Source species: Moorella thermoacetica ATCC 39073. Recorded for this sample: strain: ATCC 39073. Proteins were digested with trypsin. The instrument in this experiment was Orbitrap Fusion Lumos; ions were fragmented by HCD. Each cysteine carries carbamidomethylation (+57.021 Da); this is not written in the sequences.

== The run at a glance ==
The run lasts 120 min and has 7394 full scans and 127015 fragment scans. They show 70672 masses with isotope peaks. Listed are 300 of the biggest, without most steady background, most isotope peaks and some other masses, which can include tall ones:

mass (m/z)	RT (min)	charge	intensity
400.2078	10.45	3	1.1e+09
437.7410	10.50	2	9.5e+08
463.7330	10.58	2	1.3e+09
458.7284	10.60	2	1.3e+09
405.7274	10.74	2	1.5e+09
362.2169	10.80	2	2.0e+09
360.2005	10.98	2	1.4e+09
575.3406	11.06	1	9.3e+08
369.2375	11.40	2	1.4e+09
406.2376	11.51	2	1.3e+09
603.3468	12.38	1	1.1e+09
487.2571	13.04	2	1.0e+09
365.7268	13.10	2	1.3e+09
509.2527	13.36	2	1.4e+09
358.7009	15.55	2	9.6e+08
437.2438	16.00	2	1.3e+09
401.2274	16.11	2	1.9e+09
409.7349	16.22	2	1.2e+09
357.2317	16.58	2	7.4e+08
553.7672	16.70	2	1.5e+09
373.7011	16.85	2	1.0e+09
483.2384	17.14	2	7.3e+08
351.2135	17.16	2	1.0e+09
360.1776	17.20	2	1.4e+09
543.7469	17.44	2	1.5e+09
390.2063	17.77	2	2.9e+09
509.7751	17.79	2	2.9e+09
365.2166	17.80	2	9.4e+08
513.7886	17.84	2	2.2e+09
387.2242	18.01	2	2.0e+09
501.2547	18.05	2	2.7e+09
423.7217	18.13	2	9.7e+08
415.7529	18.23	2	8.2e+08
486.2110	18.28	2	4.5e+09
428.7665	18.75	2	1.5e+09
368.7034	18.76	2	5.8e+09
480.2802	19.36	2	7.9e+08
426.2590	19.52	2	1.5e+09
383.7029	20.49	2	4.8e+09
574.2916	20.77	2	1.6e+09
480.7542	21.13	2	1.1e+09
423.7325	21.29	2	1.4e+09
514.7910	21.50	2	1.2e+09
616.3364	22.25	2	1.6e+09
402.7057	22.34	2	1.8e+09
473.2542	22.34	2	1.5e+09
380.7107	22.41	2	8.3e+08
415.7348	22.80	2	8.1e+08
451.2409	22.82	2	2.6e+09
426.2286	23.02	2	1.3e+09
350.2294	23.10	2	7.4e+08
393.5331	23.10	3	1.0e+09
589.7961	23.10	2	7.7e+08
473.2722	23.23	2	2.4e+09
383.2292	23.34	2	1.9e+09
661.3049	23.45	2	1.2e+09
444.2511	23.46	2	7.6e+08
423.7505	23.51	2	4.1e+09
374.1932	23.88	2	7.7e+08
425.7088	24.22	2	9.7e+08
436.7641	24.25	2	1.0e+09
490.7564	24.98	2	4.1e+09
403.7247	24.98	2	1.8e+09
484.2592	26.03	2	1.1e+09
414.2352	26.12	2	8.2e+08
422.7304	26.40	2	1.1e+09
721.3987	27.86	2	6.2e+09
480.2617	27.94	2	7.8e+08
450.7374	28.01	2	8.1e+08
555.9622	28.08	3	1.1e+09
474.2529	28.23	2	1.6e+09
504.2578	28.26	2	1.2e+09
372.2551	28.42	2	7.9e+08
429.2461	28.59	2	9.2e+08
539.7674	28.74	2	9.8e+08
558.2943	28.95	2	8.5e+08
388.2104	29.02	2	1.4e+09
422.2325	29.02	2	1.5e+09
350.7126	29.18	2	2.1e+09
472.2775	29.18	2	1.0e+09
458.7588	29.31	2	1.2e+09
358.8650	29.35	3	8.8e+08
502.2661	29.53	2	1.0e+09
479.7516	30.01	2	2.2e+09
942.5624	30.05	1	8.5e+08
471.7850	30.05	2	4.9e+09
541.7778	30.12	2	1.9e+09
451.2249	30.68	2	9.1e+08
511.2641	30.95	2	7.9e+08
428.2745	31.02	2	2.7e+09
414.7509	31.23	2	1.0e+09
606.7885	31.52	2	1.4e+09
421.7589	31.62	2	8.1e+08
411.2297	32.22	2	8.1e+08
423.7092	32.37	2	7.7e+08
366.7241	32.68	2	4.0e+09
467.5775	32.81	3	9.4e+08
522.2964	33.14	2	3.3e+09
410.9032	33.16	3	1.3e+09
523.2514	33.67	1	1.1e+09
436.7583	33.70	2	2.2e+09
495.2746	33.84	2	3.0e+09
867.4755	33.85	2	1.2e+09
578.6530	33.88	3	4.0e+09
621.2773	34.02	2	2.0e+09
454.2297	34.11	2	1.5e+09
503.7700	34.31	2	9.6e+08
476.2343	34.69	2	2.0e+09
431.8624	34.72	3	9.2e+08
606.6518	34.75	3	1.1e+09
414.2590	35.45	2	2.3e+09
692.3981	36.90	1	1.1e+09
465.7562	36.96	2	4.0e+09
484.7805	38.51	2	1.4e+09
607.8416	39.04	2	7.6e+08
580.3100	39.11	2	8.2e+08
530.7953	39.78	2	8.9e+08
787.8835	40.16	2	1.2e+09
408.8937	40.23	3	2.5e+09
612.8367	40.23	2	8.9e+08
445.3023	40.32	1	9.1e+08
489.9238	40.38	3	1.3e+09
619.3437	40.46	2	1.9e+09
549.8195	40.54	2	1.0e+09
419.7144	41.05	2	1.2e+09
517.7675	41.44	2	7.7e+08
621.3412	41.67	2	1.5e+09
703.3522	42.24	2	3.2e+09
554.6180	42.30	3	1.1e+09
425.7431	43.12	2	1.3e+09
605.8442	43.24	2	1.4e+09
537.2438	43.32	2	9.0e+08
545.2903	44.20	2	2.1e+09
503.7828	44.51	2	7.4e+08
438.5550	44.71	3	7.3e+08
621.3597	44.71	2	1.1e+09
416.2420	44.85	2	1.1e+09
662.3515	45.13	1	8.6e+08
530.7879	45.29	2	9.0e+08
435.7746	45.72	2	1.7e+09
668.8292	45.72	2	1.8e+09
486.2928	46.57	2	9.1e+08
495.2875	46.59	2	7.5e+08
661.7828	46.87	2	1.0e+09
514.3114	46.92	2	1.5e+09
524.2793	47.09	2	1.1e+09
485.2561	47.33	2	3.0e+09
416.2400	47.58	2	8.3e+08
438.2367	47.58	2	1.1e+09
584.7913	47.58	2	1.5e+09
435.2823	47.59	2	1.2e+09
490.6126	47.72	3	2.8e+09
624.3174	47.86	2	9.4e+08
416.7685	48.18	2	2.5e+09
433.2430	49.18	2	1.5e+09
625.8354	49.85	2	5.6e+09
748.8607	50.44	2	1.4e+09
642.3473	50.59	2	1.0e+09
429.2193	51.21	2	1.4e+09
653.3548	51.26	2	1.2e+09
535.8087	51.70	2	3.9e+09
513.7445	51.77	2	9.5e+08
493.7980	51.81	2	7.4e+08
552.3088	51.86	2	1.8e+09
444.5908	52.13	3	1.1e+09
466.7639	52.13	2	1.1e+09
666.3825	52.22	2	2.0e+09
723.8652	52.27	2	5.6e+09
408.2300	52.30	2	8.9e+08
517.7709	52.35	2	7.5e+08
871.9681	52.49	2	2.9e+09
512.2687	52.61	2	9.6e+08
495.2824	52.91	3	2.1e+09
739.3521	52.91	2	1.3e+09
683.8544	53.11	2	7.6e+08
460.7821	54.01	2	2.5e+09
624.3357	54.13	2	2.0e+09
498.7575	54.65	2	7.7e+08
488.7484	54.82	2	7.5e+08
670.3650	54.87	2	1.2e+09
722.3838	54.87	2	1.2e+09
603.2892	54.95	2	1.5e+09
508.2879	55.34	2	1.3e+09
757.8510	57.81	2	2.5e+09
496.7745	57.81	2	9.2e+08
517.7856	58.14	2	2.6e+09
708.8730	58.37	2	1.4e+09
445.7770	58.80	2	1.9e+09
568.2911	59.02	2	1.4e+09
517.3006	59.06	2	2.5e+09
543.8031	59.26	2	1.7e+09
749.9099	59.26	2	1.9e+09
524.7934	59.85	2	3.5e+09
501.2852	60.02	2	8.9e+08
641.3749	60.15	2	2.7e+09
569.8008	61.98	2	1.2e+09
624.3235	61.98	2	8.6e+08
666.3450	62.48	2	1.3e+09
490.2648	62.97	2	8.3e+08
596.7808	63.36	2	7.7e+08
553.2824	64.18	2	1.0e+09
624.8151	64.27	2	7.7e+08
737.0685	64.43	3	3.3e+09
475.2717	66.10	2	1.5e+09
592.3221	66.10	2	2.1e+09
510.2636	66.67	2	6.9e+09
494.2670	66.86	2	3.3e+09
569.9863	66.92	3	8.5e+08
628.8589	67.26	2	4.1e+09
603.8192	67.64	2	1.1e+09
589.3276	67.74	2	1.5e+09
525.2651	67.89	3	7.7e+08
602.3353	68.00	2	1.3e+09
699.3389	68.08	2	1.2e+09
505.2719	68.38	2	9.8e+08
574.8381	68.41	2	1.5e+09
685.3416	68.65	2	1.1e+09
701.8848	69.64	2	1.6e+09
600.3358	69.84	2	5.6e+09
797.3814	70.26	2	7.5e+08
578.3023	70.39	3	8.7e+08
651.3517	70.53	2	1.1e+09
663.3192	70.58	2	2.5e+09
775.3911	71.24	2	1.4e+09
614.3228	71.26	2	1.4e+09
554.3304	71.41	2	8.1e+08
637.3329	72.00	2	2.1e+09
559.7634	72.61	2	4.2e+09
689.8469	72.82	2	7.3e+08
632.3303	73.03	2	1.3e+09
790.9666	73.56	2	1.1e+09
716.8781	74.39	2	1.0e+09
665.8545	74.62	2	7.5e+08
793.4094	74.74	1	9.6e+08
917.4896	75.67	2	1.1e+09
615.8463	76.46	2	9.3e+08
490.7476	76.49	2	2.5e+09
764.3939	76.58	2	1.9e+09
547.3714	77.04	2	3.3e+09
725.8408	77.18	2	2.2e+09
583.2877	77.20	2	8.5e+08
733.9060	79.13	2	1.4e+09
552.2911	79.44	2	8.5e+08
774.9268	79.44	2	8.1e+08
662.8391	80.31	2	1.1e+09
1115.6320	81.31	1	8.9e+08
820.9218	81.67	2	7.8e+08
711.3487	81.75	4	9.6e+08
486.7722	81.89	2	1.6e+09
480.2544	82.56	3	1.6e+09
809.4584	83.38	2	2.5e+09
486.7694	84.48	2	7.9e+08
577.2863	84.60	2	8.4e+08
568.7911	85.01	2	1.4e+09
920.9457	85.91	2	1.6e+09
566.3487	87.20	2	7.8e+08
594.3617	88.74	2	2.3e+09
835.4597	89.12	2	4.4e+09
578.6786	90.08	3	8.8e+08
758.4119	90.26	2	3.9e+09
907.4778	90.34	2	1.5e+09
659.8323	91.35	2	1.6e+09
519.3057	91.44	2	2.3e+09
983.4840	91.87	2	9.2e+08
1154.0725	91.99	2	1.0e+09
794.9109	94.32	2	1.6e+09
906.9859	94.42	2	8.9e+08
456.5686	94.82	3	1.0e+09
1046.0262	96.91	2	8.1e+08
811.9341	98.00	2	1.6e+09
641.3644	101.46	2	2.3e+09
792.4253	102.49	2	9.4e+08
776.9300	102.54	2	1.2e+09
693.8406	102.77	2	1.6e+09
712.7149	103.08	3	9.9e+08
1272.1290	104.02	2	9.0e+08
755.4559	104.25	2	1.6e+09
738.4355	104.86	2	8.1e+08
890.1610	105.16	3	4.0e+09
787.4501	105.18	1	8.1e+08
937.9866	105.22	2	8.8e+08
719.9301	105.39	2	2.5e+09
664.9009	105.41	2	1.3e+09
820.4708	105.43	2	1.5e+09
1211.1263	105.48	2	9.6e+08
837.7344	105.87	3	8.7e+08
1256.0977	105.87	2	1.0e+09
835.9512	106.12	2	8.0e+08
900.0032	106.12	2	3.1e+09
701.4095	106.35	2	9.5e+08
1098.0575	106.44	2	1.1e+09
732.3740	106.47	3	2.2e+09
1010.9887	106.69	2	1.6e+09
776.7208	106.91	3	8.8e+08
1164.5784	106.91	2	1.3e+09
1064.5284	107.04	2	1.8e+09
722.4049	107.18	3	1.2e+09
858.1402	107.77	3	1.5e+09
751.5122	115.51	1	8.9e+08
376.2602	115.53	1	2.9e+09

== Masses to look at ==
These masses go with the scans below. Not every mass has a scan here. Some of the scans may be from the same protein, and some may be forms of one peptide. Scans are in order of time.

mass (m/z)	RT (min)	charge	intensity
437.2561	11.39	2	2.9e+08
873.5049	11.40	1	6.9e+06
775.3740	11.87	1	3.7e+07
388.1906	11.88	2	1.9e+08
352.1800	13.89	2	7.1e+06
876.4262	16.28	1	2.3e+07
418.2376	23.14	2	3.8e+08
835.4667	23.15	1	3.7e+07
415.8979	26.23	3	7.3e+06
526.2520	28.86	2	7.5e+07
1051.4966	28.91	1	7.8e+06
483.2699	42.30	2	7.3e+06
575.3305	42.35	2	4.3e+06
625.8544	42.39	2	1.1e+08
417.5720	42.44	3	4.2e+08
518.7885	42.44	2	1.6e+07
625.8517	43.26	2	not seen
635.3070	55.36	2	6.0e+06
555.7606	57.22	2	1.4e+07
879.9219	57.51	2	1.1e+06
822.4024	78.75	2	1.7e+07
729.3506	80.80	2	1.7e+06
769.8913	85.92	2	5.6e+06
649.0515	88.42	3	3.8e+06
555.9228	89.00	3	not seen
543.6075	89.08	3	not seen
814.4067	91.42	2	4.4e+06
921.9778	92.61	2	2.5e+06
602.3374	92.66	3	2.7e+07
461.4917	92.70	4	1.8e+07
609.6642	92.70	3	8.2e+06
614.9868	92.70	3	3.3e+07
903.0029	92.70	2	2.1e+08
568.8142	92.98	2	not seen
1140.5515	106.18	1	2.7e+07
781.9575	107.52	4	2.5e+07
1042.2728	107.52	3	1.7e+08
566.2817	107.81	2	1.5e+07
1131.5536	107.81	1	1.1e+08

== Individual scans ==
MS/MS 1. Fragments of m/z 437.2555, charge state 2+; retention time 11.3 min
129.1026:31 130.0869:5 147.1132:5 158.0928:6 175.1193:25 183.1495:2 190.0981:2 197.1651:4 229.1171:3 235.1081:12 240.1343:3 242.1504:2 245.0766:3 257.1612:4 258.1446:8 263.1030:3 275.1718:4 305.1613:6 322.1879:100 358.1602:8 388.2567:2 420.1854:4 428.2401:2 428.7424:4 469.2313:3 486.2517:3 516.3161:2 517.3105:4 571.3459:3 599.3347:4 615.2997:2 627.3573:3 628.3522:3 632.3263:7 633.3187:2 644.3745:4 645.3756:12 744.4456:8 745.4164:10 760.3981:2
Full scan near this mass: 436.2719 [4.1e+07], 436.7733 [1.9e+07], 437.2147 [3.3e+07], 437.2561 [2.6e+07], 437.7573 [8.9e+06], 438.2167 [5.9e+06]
Peak assignments:
147.1132: y1+
275.1718: y2+
388.2567: y3+
632.3263: y5+
745.4164: y6+
486.2517: b4+
129.1026: y1-H2O+
130.0869: y1-NH3+
257.1612: y2-H2O+
258.1446: y2-NH3+
615.2997: y5-NH3+
469.2313: b4-NH3+
428.7424: precursor-NH3++
ID: KLDEIQK
Confidence: firm, 99%
Competing matches: none

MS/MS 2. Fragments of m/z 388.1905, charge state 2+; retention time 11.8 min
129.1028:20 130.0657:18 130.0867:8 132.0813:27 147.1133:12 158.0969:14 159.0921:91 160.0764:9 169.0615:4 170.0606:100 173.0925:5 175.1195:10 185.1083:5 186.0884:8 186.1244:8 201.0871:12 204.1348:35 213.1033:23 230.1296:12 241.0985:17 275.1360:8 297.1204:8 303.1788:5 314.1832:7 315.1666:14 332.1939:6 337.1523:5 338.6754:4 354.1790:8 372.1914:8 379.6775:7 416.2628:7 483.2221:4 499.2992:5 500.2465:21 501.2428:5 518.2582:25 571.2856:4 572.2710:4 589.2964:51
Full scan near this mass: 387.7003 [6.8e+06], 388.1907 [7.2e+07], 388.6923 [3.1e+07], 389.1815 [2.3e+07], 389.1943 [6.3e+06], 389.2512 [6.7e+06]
Peak assignments:
147.1133: y1+
204.1348: y2+
332.1939: y3+
518.2582: y5+
589.2964: y6+
129.1028: y1-H2O+
130.0867: y1-NH3+
186.1244: y2-H2O+
314.1832: y3-H2O+
315.1666: y3-NH3+
372.1914: y4-NH3+
500.2465: y5-H2O+
571.2856: y6-H2O+
572.2710: y6-NH3+
230.1296: a2+
379.6775: precursor-NH3++
173.0925: int(AE-CO)
186.0884: int(GQ)
201.0871: int(AE)
159.0921: imm. W
ID: WAEGQGK
Confidence: firm, 99%
Competing matches: none

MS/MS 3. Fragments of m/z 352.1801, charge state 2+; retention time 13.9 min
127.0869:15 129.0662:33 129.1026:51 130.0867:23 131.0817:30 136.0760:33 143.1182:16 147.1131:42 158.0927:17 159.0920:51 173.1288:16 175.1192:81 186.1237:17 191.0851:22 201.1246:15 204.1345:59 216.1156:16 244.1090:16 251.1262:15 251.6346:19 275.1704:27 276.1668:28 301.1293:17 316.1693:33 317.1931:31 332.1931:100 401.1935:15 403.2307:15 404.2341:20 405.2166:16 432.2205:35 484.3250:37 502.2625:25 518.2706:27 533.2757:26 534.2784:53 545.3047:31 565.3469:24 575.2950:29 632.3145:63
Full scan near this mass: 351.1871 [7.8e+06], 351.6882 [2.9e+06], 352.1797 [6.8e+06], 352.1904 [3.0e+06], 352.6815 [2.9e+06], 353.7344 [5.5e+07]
Peak assignments: none made
ID: unknown

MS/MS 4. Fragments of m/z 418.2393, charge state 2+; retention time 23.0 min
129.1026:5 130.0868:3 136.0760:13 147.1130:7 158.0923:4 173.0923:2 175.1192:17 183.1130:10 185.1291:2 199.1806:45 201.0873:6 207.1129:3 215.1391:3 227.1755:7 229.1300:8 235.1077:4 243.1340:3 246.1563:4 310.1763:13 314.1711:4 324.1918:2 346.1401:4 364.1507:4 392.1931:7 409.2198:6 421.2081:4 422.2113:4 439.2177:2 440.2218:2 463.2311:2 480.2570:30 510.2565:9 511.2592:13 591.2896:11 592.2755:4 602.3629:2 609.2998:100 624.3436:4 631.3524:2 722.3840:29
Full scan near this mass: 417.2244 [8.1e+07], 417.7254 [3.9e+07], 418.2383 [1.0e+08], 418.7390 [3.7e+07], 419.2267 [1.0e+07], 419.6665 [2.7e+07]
Peak assignments:
175.1192: y1+
246.1563: y2+
409.2198: y3+
480.2570: y4+
609.2998: y5+
722.3840: y6+
227.1755: b2+
158.0923: y1-NH3+
229.1300: y2-NH3+
392.1931: y3-NH3+
463.2311: y4-NH3+
591.2896: y5-H2O+
592.2755: y5-NH3+
199.1806: a2+
173.0923: int(EA-CO)
201.0873: int(EA)
207.1129: int(AY-CO)
215.1391: int(IE-CO)
235.1077: int(AY)
243.1340: int(IE)
314.1711: int(IEA)
346.1401: int(EAY-H2O)
364.1507: int(EAY)
136.0760: imm. Y
ID: IIEAYAR
Confidence: firm, 99%
Competing matches: none

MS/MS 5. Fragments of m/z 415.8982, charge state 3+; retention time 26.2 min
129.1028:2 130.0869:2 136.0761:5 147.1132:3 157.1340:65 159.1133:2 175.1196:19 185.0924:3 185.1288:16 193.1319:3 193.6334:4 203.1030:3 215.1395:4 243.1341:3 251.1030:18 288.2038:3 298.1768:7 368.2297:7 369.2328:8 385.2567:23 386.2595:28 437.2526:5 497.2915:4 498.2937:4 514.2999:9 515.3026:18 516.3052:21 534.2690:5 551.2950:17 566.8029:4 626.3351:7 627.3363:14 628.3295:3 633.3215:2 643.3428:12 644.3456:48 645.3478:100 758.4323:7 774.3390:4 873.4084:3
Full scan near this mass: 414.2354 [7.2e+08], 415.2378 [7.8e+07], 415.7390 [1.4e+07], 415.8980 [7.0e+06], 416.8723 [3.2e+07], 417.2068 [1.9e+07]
Peak assignments:
147.1132: y1+
566.8029: y10++
129.1028: y1-H2O+
130.0869: y1-NH3+
ID: LSVSDRNDVIK
Confidence: speculative, 30%
Competing matches: LSVSDRNDVLK (speculative, 30%)
Mass alone cannot separate the I and L versions.

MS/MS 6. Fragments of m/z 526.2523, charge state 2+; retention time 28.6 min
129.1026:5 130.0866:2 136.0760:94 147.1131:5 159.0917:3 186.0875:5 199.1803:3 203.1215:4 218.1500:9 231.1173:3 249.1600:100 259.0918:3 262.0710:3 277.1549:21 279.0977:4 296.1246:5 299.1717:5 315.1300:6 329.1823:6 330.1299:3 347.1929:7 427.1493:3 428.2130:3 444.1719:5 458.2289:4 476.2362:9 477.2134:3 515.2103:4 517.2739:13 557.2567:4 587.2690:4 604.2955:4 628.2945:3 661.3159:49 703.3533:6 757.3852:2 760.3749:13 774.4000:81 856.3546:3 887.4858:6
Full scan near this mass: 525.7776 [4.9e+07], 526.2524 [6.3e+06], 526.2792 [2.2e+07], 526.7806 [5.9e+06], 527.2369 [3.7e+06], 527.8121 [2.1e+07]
Peak assignments:
147.1131: y1+
517.2739: y6+
703.3533: y7+
760.3749: y8+
129.1026: y1-H2O+
130.0866: y1-NH3+
329.1823: y3-NH3+
186.0875: int(GGA)
136.0760: imm. Y
159.0917: imm. W
ID: GAYGWGGGAQK
Confidence: good, 90%
Competing matches: none

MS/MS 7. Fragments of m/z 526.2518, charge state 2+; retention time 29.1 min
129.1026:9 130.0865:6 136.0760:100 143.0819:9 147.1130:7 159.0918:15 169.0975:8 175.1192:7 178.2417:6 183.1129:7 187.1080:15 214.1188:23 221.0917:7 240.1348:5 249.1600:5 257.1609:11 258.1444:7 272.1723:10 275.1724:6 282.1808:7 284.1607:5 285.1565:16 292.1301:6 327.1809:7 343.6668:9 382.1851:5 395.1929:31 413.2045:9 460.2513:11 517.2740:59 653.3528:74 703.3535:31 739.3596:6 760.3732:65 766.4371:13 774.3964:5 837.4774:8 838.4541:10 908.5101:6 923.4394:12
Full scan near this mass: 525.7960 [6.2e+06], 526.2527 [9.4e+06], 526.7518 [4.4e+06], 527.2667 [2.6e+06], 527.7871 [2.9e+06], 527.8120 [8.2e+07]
The same precursor as scan 6 and at about the same time. The peaks in common include scan 6's y1+, y6+, y7+ and y8+.
Peak assignments:
147.1130: y1+
275.1724: y2+
460.2513: y5+
517.2740: y6+
703.3535: y7+
760.3732: y8+
923.4394: y9+
292.1301: b3+
129.1026: y1-H2O+
130.0865: y1-NH3+
257.1609: y2-H2O+
258.1444: y2-NH3+
343.6668: y7-NH3++
221.0917: int(YG)
136.0760: imm. Y
159.0918: imm. W
ID: GAYGWGGGAQK
Confidence: firm, 99%
Competing matches: none

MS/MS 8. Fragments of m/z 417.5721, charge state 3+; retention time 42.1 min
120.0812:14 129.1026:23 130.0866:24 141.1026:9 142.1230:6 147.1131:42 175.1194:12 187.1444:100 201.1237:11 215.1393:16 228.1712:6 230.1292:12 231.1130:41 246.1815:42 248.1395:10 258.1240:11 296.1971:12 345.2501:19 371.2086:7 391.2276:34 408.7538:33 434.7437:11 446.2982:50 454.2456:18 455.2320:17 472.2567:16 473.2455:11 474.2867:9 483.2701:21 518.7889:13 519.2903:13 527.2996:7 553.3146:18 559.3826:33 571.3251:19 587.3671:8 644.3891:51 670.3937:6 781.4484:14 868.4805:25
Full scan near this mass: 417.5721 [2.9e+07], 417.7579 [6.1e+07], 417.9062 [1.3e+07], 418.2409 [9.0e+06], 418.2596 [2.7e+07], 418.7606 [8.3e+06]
Peak assignments:
175.1194: y1+
474.2867: y3+
587.3671: y4+
644.3891: y5+
781.4484: y6+
391.2276: y6++
868.4805: y7+
434.7437: y7++
483.2701: y8++
518.7889: y9++
215.1393: b2+
187.1444: a2+
519.2903: y9++ 13C
ID: TIAPSHGIIWR
Confidence: firm, 99%
Competing matches: none

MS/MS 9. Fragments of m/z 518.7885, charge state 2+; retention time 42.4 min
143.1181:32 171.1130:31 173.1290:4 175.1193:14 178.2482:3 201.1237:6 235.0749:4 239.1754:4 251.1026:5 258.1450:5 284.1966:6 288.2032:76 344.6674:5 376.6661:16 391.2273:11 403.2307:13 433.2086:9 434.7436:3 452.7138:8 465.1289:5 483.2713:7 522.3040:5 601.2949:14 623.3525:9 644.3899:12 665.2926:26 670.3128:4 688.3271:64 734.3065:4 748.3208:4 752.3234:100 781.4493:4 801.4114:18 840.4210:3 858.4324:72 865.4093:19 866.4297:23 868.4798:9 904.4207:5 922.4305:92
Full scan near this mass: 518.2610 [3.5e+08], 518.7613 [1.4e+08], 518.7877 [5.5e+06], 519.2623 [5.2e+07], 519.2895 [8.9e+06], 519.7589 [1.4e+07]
Against scan 8, the neutral mass is about 214.13 Da lighter. The two peak together, so the shorter may have broken off the longer in the ion source. Shared peaks include scan 8's y1+, y5+, y6+, y6++, y7+, y7++ and y8++.
Peak assignments:
175.1193: y1+
644.3899: y5+
781.4493: y6+
391.2273: y6++
868.4798: y7+
434.7436: y7++
483.2713: y8++
ID: APSHGIIWR
Confidence: good, 85%
Competing matches: none

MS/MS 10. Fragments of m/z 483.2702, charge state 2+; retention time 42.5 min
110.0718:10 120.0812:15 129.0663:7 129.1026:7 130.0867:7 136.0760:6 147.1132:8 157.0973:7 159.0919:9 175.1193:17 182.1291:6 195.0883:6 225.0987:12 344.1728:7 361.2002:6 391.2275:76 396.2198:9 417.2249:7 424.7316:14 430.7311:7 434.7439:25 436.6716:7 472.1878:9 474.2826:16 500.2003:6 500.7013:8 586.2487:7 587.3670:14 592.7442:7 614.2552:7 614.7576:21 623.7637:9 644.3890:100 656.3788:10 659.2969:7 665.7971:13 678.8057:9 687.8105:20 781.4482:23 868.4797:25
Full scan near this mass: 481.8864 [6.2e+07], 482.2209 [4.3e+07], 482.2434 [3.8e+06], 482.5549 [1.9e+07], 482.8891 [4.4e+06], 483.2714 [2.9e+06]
Relative to scan 9, the neutral mass is about 71.04 Da lighter. The peaks in common include that scan's y1+, y5+, y6+, y6++, y7+ and y7++.
Peak assignments:
175.1193: y1+
361.2002: y2+
474.2826: y3+
587.3670: y4+
644.3890: y5+
781.4482: y6+
391.2275: y6++
868.4797: y7+
434.7439: y7++
344.1728: y2-NH3+
157.0973: a2+
195.0883: int(HG)
225.0987: int(SH)
110.0718: imm. H
159.0919: imm. W
ID: PSHGIIWR
Confidence: firm, 99%
Competing matches: none

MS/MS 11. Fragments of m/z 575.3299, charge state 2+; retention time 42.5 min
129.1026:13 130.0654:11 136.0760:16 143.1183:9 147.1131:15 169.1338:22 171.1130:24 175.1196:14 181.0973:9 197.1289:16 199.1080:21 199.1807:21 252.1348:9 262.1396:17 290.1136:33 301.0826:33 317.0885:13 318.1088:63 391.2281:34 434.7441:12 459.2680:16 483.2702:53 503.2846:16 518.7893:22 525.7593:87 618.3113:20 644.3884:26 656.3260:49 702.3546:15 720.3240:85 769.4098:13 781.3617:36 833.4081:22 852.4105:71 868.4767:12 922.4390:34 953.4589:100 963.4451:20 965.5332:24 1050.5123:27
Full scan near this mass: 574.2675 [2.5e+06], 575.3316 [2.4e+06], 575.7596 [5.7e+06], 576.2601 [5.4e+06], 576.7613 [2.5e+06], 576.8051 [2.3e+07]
Against scan 8, the neutral mass is about 101.05 Da lighter. The peaks in common include scan 8's y1+, y5+, y6++, y7+, y7++, y8++ and y9++.
Peak assignments:
175.1196: y1+
644.3884: y5+
391.2281: y6++
868.4767: y7+
434.7441: y7++
965.5332: y8+
483.2702: y8++
518.7893: y9++
ID: IAPSHGIIWR
Confidence: firm, 99%
Competing matches: none

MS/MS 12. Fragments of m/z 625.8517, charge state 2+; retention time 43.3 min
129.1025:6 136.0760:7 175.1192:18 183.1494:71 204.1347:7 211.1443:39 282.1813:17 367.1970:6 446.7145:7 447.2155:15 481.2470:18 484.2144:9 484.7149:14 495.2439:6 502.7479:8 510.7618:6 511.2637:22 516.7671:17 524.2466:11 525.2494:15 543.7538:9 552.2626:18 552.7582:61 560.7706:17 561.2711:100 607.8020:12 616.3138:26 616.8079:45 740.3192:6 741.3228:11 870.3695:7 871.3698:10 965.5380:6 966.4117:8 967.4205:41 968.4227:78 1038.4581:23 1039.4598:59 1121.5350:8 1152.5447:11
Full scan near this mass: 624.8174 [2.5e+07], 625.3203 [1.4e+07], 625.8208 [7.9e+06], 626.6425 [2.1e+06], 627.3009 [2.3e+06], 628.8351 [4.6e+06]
Peak assignments:
175.1192: y1+
965.5380: y8+
ID: TIAPSHGIIWR
Confidence: tentative, 60%
Competing matches: none

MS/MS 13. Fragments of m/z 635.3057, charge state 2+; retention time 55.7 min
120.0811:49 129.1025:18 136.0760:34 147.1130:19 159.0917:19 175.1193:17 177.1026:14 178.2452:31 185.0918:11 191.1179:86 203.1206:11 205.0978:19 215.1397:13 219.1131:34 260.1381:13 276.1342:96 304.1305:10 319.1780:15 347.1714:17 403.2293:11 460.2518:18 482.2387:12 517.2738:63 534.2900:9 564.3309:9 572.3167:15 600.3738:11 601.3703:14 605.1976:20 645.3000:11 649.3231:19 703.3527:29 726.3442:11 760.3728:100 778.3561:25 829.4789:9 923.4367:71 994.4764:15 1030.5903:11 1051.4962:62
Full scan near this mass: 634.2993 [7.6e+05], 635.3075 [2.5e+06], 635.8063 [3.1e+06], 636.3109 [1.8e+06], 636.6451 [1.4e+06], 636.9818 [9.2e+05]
Compared with scan 6, the neutral mass is about 218.11 Da heavier. The peaks in common include scan 6's y1+, y6+, y7+ and y8+.
Peak assignments:
147.1130: y1+
403.2293: y4+
460.2518: y5+
517.2738: y6+
703.3527: y7+
760.3728: y8+
923.4367: y9+
994.4764: y10+
1051.4962: y11+
219.1131: b2+
276.1342: b3+
347.1714: b4+
129.1025: y1-H2O+
191.1179: a2+
319.1780: a4+
177.1026: int(FG-CO)
205.0978: int(FG)
120.0811: imm. F
136.0760: imm. Y
159.0917: imm. W
ID: AFGAYGWGGGAQK
Confidence: firm, 99%
Competing matches: none

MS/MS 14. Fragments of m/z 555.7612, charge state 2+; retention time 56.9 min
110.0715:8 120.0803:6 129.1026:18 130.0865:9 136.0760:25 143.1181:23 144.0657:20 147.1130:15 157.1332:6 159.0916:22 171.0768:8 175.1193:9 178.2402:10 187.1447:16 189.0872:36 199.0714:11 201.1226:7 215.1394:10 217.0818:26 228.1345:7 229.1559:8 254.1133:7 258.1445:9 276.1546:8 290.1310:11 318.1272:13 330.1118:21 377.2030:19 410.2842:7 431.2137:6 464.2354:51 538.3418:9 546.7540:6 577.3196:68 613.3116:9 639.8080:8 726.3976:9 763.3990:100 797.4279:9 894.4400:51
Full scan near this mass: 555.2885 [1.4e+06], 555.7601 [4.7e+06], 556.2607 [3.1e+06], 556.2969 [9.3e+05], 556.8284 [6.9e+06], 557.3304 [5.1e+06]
Peak assignments:
147.1130: y1+
276.1546: y2+
377.2030: y3+
464.2354: y4+
577.3196: y5+
763.3990: y6+
894.4400: y7+
217.0818: b2+
129.1026: y1-H2O+
130.0865: y1-NH3+
258.1445: y2-H2O+
199.0714: b2-H2O+
330.1118: b3-H2O+
189.0872: a2+
546.7540: precursor-H2O++
201.1226: int(LS)
290.1310: int(MW-CO)
318.1272: int(MW)
431.2137: int(MWL)
159.0916: imm. W
ID: DTMWLSTEK
Confidence: firm, 99%
Competing matches: none

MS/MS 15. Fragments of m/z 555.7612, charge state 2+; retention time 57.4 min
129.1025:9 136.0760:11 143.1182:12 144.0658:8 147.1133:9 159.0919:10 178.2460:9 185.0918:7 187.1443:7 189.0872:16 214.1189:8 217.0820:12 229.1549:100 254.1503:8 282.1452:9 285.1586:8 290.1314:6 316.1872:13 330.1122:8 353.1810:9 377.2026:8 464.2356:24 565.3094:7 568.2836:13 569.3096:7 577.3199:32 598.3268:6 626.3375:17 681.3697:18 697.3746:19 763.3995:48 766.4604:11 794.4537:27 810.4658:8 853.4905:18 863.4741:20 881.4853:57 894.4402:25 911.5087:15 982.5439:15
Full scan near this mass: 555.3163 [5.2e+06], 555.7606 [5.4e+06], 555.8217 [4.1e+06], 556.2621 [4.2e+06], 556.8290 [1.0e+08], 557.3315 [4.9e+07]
The same precursor as scan 14 and at about the same time. Shared peaks include scan 14's b2+, y1+, y3+, y4+, y5+, y6+ and y7+.
Peak assignments:
147.1133: y1+
377.2026: y3+
464.2356: y4+
577.3199: y5+
763.3995: y6+
894.4402: y7+
217.0820: b2+
129.1025: y1-H2O+
330.1122: b3-H2O+
189.0872: a2+
159.0919: imm. W
ID: DTMWLSTEK
Confidence: firm, 99%
Competing matches: none

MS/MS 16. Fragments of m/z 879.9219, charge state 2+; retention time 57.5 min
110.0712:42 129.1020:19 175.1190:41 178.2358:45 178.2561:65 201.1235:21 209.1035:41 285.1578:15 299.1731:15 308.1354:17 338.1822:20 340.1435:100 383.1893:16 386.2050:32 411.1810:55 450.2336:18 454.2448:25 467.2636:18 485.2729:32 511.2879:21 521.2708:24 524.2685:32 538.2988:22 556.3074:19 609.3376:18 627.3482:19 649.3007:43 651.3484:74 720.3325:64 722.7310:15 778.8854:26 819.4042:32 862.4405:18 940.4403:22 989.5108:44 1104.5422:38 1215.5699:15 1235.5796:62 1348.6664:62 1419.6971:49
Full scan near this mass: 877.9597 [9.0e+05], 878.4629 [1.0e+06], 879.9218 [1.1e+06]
Peak assignments:
649.3007: y6+
720.3325: y7+
819.4042: y8+
989.5108: y10+
1104.5422: y11+
1235.5796: y12+
1348.6664: y13+
1419.6971: y14+
778.8854: y15++
340.1435: b3+
411.1810: b4+
524.2685: b5+
940.4403: b9+
129.1020: y1-H2O+
383.1893: a4+
209.1035: int(AH)
285.1578: int(VAGG)
110.0712: imm. H
ID: MAHALMDGLVAGGCEVK
Confidence: firm, 99%
Competing matches: none

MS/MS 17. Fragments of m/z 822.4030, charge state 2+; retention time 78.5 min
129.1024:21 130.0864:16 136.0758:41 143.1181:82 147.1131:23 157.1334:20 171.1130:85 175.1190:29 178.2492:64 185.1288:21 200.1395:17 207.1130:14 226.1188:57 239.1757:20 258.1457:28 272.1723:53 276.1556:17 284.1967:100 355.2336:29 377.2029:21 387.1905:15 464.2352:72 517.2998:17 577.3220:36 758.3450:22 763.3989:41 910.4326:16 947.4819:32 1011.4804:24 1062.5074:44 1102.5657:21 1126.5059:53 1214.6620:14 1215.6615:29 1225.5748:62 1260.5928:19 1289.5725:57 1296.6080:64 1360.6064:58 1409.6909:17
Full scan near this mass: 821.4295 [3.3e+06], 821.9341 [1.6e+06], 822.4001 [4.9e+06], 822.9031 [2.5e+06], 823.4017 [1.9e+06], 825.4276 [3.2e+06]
Against scan 14, this peptide measures about 533.28 Da heavier. Recurring here: that scan's y1+, y2+, y3+, y4+, y5+ and y6+.
Peak assignments:
147.1131: y1+
276.1556: y2+
377.2029: y3+
464.2352: y4+
577.3220: y5+
763.3989: y6+
910.4326: y7+
1011.4804: y8+
1126.5059: y9+
1289.5725: y10+
1360.6064: y11+
171.1130: b2+
284.1967: b3+
355.2336: b4+
129.1024: y1-H2O+
130.0864: y1-NH3+
258.1457: y2-H2O+
947.4819: y8-CH4SO+
1062.5074: y9-CH4SO+
1225.5748: y10-CH4SO+
1296.6080: y11-CH4SO+
1409.6909: y12-CH4SO+
143.1181: a2+
157.1334: int(IA-CO)
185.1288: int(IA)
136.0758: imm. Y
ID: AVIAYDTM(ox)WLSTEK
Confidence: firm, 99%
Competing matches: none

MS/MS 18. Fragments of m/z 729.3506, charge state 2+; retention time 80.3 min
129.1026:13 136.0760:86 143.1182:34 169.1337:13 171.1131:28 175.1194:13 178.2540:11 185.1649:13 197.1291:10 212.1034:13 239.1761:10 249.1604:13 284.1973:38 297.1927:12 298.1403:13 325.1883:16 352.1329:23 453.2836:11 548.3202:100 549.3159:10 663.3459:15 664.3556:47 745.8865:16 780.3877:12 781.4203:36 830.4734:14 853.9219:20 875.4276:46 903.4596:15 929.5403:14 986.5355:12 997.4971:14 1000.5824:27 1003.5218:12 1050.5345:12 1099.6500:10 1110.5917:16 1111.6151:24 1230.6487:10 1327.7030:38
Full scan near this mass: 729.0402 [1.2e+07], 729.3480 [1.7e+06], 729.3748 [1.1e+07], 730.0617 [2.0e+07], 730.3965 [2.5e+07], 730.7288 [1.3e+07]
Peak assignments:
129.1026: y1-H2O+
136.0760: imm. Y
ID: IAYDTMWLSTEK
Confidence: tentative, 60%
Competing matches: none

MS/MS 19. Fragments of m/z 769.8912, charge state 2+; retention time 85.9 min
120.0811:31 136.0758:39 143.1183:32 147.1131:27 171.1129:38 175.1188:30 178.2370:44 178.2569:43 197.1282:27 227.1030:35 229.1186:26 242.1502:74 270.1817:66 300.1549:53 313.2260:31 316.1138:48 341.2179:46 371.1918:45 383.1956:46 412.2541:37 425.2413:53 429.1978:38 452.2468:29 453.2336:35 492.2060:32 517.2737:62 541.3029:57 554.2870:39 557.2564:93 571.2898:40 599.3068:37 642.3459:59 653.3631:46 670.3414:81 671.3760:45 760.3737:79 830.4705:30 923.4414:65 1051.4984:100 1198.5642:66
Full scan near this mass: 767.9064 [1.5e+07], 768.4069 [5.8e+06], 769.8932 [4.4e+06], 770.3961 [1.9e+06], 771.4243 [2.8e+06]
Against scan 13, this peptide measures about 269.17 Da heavier. Shared peaks include that scan's y1+, y6+, y8+, y9+ and y11+.
Peak assignments:
147.1131: y1+
517.2737: y6+
760.3737: y8+
923.4414: y9+
1051.4984: y11+
1198.5642: y12+
270.1817: b3+
341.2179: b4+
313.2260: a4+
242.1502: int(GLA)
120.0811: imm. F
136.0758: imm. Y
ID: VGLAFGAYGWGGGAQK
Confidence: good, 90%
Competing matches: none

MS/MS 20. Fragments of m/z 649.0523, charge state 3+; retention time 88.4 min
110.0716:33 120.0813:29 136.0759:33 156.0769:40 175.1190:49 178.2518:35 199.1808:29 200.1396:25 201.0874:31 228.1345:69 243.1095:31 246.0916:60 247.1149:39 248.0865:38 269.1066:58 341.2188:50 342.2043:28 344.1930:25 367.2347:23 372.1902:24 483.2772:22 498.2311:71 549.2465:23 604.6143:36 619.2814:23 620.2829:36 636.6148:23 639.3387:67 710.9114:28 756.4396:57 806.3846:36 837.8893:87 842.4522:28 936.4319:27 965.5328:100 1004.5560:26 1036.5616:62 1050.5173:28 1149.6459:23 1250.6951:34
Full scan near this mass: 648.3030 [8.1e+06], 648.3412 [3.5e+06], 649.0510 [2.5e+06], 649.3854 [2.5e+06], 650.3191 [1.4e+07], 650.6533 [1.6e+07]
Relative to scan 11, this peptide measures about 795.49 Da heavier. Recurring here: that scan's y1+, y8+ and y8++.
Peak assignments:
175.1190: y1+
965.5328: y8+
483.2772: y8++
1036.5616: y9+
1149.6459: y10+
1250.6951: y11+
710.9114: y12++
228.1345: b2+
341.2188: b3+
200.1396: a2+
110.0716: imm. H
ID: INLAIK(ac)TIAPSHGIIWR
Confidence: good, 90%
Competing matches: none

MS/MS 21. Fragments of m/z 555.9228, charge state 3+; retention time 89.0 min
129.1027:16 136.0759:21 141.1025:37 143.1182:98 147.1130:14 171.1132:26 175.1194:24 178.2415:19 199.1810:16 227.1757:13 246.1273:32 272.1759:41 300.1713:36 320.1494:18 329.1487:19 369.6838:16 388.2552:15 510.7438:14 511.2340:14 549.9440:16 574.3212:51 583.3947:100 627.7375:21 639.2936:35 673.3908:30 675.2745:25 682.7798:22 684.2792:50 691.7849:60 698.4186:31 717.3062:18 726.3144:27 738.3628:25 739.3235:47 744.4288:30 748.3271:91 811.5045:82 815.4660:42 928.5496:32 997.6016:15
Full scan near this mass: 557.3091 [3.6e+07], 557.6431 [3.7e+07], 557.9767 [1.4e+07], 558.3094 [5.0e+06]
Peak assignments: none made
ID: no reliable match

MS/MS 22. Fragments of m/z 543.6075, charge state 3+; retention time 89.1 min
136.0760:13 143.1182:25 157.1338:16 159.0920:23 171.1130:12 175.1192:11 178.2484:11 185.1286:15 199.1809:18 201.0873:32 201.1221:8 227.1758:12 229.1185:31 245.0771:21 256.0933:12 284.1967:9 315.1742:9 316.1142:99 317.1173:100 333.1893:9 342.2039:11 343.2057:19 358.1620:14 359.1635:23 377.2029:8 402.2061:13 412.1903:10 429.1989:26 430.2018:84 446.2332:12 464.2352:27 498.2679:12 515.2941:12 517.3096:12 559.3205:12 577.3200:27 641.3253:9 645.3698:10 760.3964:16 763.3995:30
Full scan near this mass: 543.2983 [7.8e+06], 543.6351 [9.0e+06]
Peak assignments:
377.2029: y3+
464.2352: y4+
577.3200: y5+
763.3995: y6+
171.1130: b2+
284.1967: b3+
143.1182: a2+
136.0760: imm. Y
159.0920: imm. W
ID: AVIAYDTMWLSTEK with an M+1 precursor
Confidence: good, 90%
Competing matches: none

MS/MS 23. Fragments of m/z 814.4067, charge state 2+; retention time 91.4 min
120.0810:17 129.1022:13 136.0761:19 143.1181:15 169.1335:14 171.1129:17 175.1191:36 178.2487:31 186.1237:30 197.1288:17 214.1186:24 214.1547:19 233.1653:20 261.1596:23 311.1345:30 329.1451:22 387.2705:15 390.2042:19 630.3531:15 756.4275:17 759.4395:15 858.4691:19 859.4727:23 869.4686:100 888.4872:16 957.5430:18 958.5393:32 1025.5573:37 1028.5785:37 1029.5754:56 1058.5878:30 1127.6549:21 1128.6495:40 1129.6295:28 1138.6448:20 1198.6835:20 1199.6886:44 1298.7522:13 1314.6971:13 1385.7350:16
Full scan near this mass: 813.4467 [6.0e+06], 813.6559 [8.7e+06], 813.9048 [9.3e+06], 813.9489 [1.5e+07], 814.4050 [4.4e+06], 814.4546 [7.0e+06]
Peak assignments:
171.1129: b2+
129.1022: y1-H2O+
143.1181: a2+
136.0761: imm. Y
ID: AVIAYDTMWLSTEK
Confidence: tentative, 45%
Competing matches: RM(ox)DRFAQYAVAGAR (speculative, 15%)
More than one peptide fits the precursor and some of the fragments.
Looks chimeric with: EAQVAVAVEVAGDVIR (2+), giving y1+ 175.1191, b3+ 329.1451, y3+ 387.2705, y6+ 630.3531, y8+ 858.4691, y9+ 957.5430, y10+ 1028.5785, y12+ 1198.6835

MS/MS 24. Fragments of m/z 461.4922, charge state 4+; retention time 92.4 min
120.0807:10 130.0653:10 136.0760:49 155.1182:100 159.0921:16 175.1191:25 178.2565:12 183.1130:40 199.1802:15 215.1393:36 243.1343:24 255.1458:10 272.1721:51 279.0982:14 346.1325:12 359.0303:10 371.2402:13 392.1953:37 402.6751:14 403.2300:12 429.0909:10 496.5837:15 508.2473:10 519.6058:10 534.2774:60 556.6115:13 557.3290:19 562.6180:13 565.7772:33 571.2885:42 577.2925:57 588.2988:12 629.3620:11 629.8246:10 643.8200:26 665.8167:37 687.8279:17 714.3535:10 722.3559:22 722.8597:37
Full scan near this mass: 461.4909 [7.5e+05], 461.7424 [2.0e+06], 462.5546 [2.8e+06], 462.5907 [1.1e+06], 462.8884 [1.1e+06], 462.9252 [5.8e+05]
Peak assignments:
175.1191: y1+
272.1721: y2+
371.2402: y3+
687.8279: y12++
243.1343: b2+
255.1458: y2-NH3+
215.1393: a2+
159.0921: imm. W
ID: IELIAEPGPTVQWVPR with a calcium ion in place of two protons (+37.947 Da) (unlocalised)
Confidence: tentative, 40%
Competing matches: none

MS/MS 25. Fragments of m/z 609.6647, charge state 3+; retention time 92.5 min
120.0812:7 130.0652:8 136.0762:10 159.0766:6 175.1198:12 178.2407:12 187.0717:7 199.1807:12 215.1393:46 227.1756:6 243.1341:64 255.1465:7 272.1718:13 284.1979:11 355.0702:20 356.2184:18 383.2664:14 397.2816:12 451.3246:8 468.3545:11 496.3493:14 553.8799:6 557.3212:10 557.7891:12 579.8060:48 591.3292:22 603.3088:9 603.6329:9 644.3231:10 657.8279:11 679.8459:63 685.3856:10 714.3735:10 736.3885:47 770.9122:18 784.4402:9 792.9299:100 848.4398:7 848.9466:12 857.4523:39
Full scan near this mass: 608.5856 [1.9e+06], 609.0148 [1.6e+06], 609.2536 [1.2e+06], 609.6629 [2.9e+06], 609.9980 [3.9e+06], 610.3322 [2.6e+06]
Peak assignments:
857.4523: y7+
679.8459: y11++
736.3885: y12++
792.9299: y13++
243.1341: b2+
356.2184: b3+
848.4398: y14-H2O++
848.9466: y14-NH3++
215.1393: a2+
199.1807: int(LL-CO)
227.1756: int(LL)
ID: LELLMEIQPPKDWSK
Confidence: tentative, 40%
Competing matches: IELIAEPGPTVQWVPR plus a sodium ion in place of a proton (+21.982 Da), site not determined (speculative, 30%)
More than one peptide fits the precursor and some of the fragments.

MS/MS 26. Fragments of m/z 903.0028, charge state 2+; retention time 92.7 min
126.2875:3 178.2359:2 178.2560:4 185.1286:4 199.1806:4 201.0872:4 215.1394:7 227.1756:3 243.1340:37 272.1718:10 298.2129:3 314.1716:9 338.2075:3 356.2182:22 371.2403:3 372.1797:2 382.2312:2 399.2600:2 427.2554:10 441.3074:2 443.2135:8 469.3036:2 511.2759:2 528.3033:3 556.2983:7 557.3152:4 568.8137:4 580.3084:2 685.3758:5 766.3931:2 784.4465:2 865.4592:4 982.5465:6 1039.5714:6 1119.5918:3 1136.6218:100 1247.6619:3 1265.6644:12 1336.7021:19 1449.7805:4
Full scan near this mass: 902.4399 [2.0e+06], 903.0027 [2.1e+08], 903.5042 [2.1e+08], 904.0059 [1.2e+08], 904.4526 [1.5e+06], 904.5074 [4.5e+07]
Peak assignments:
272.1718: y2+
371.2403: y3+
557.3152: y4+
685.3758: y5+
784.4465: y6+
982.5465: y8+
1039.5714: y9+
1136.6218: y10+
568.8137: y10++
1265.6644: y11+
1336.7021: y12+
1449.7805: y13+
243.1340: b2+
356.2182: b3+
469.3036: b4+
1119.5918: y10-NH3+
1247.6619: y11-H2O+
338.2075: b3-H2O+
215.1394: a2+
441.3074: a4+
185.1286: int(IA)
199.1806: int(LI-CO)
201.0872: int(AE)
227.1756: int(LI)
298.2129: int(LIA)
314.1716: int(IAE)
427.2554: int(ELIA)
580.3084: int(PGPTVQ)
ID: IELIAEPGPTVQWVPR
Confidence: firm, 99%
Competing matches: none

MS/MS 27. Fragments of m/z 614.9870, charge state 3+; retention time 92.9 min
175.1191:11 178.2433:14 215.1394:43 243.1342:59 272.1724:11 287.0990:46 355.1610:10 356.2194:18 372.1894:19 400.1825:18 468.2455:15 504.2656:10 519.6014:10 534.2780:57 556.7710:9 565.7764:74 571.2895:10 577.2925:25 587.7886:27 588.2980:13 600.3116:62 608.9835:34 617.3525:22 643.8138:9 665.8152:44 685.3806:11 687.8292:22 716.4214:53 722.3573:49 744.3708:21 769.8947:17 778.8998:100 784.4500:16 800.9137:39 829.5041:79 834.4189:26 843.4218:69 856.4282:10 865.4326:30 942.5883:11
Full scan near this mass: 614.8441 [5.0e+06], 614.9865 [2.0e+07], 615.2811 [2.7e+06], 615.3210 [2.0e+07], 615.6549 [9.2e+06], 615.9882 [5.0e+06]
Compared with scan 26, the neutral mass is about 37.95 Da heavier. Recurring here: that scan's b2+, b3+, y2+, y5+ and y6+.
Peak assignments:
175.1191: y1+
272.1724: y2+
685.3806: y5+
784.4500: y6+
687.8292: y12++
744.3708: y13++
800.9137: y14++
534.2780: y14+++
865.4326: y15++
577.2925: y15+++
243.1342: b2+
356.2194: b3+
856.4282: y15-H2O++
215.1394: a2+
608.9835: precursor-H2O+++
ID: IELIAEPGPTVQWVPR with a calcium ion in place of two protons (+37.947 Da) (unlocalised)
Confidence: good, 90%
Competing matches: none

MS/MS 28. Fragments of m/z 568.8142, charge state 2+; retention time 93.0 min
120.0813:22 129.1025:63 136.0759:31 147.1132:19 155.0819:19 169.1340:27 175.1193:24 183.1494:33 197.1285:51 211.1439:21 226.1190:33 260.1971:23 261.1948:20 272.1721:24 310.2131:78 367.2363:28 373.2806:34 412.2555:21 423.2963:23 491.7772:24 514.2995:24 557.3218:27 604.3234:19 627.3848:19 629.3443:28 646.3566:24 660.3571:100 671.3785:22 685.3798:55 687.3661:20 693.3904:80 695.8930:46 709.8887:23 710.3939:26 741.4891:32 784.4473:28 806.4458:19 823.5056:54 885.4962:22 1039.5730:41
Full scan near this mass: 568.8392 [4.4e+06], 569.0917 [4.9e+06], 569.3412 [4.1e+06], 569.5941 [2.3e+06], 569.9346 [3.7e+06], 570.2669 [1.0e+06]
Compared with scan 26, this peptide measures about 668.38 Da lighter. Shared peaks include scan 26's y2+, y4+, y5+, y6+ and y9+.
Peak assignments:
175.1193: y1+
272.1721: y2+
557.3218: y4+
685.3798: y5+
784.4473: y6+
885.4962: y7+
491.7772: y8++
1039.5730: y9+
155.0819: b2+
ID: PGPTVQWVPR
Confidence: firm, 99%
Competing matches: none

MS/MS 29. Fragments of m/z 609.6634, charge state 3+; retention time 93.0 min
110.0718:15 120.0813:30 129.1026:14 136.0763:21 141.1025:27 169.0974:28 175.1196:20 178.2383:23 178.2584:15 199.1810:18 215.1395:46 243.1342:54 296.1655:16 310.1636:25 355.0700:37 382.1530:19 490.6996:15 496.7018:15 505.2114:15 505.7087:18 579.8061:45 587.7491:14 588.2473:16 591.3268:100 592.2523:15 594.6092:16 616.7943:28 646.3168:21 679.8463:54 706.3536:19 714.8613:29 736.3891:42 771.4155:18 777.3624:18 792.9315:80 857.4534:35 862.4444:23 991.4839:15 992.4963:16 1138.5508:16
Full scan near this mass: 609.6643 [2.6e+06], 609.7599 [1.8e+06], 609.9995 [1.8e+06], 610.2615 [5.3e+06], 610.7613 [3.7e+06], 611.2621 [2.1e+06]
Peak assignments:
857.4534: y7+
679.8463: y11++
736.3891: y12++
792.9315: y13++
243.1342: b2+
129.1026: y1-H2O+
646.3168: y5-NH3+
215.1395: a2+
ID: LELLMEIQPPKDWSK
Confidence: good, 85%
Competing matches: none

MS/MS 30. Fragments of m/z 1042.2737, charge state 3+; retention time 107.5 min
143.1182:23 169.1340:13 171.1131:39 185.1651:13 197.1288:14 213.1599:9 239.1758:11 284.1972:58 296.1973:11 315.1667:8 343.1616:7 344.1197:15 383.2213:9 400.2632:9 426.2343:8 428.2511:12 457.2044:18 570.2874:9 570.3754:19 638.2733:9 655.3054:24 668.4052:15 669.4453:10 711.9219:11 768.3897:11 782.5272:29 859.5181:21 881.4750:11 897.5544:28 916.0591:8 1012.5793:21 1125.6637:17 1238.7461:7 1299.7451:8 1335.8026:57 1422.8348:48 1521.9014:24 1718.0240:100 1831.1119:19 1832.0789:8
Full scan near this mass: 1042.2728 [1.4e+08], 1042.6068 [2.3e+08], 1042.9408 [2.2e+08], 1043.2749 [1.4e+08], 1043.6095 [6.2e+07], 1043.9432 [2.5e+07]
Peak assignments:
400.2632: y3+
570.3754: y5+
669.4453: y6+
782.5272: y7+
897.5544: y8+
1012.5793: y9+
1125.6637: y10+
1238.7461: y11+
1335.8026: y12+
668.4052: y12++
1422.8348: y13+
711.9219: y13++
1521.9014: y14+
1718.0240: y16+
859.5181: y16++
1831.1119: y17+
916.0591: y17++
1299.7451: y24++
171.1131: b2+
284.1972: b3+
143.1182: a2+
169.1340: int(PV-CO)
185.1651: int(VL-CO)
197.1288: int(PV)
213.1599: int(VL)
296.1973: int(PVV)
343.1616: int(NDI)
344.1197: int(NND)
426.2343: int(PTIN)
457.2044: int(INND)
655.3054: int(PTINND)
ID: AVLVGSPTINNDILPVVSPLLDDLVGLRPK
Confidence: firm, 99%
Competing matches: none

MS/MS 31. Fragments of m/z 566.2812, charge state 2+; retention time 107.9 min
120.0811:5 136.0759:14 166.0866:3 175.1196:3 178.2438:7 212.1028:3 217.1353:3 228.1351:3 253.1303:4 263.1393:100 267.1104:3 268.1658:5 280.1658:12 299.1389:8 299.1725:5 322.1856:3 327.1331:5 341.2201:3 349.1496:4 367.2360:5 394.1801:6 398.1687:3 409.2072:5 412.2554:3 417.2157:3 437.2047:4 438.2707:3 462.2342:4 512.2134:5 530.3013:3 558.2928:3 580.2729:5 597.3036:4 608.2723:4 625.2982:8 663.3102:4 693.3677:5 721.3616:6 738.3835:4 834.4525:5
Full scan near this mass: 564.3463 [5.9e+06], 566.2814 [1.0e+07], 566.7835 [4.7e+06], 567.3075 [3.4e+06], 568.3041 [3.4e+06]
Peak assignments:
166.0866: y1+
263.1393: y2+
394.1801: y3+
327.1331: b2+
398.1687: b3+
512.2134: b4+
625.2982: b5+
738.3835: b6+
608.2723: b5-NH3+
721.3616: b6-NH3+
299.1389: a2+
597.3036: a5+
228.1351: int(NI)
299.1725: int(ANI)
341.2201: int(NIL)
349.1496: int(YAN)
412.2554: int(ANIL)
462.2342: int(YANI)
120.0811: imm. F
136.0759: imm. Y
ID: YYANILMPF
Confidence: firm, 99%
Competing matches: none

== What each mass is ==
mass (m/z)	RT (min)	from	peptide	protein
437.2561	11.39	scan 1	KLDEIQK	fprA
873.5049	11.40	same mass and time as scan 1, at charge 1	KLDEIQK	fprA
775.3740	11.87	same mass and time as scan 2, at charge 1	WAEGQGK	fprA
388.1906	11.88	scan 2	WAEGQGK	fprA
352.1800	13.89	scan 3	unknown	-
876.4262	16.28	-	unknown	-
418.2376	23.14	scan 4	IIEAYAR	fprA
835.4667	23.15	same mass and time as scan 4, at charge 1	IIEAYAR	fprA
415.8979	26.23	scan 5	LSVSDRNDVIK (only a guess)	fprA, if the peptide is right
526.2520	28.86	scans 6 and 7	GAYGWGGGAQK	fprA
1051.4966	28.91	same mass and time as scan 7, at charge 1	GAYGWGGGAQK	fprA
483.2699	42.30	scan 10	PSHGIIWR	fprA
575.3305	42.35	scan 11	IAPSHGIIWR	fprA
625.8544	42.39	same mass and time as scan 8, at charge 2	TIAPSHGIIWR	fprA
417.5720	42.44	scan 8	TIAPSHGIIWR	fprA
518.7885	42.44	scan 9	APSHGIIWR	fprA
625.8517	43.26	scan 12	TIAPSHGIIWR (uncertain)	fprA, if the peptide is right
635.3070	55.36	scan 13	AFGAYGWGGGAQK	fprA
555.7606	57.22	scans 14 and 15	DTMWLSTEK	fprA
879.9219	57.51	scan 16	MAHALMDGLVAGGCEVK	fprA
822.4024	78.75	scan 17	AVIAYDTM(ox)WLSTEK	fprA
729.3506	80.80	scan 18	IAYDTMWLSTEK (uncertain)	fprA, if the peptide is right
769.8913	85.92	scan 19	VGLAFGAYGWGGGAQK	fprA
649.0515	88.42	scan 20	INLAIK(ac)TIAPSHGIIWR	fprA
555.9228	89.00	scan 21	unknown	-
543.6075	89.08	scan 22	AVIAYDTMWLSTEK with an M+1 precursor	fprA
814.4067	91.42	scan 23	AVIAYDTMWLSTEK (only a guess)	fprA, if the peptide is right
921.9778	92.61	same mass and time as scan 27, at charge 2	IELIAEPGPTVQWVPR plus a calcium ion in place of two protons (+37.947 Da), site not determined	fprA
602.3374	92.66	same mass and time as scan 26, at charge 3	IELIAEPGPTVQWVPR	fprA
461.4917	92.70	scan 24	IELIAEPGPTVQWVPR plus a calcium ion in place of two protons (+37.947 Da), site not determined (only a guess)	fprA, if the peptide is right
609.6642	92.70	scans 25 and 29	LELLMEIQPPKDWSK	-
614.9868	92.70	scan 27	IELIAEPGPTVQWVPR + a calcium ion in place of two protons (+37.947 Da) (site open)	fprA
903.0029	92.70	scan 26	IELIAEPGPTVQWVPR	fprA
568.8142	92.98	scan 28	PGPTVQWVPR	fprA
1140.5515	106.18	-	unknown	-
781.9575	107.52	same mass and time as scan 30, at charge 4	AVLVGSPTINNDILPVVSPLLDDLVGLRPK	fprA
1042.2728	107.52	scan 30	AVLVGSPTINNDILPVVSPLLDDLVGLRPK	fprA
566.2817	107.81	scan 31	YYANILMPF	fprA
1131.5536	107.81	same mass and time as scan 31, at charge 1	YYANILMPF	fprA

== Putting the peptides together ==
- Scans 1, 2, 4, 6, 7, 8, 9, 10, 11, 13, 14, 15, 16, 17, 19, 20, 22, 26, 27, 28, 30 and 31: 18 peptides of Nitric oxide reductase (fprA, Q9FDN7). These scans cover residues 195-203, 210-233, 239-252, 255-285, 306-335, 338-353 and 364-379 of its 399 residues. Scans 5, 12, 18, 23 and 24 may belong here too.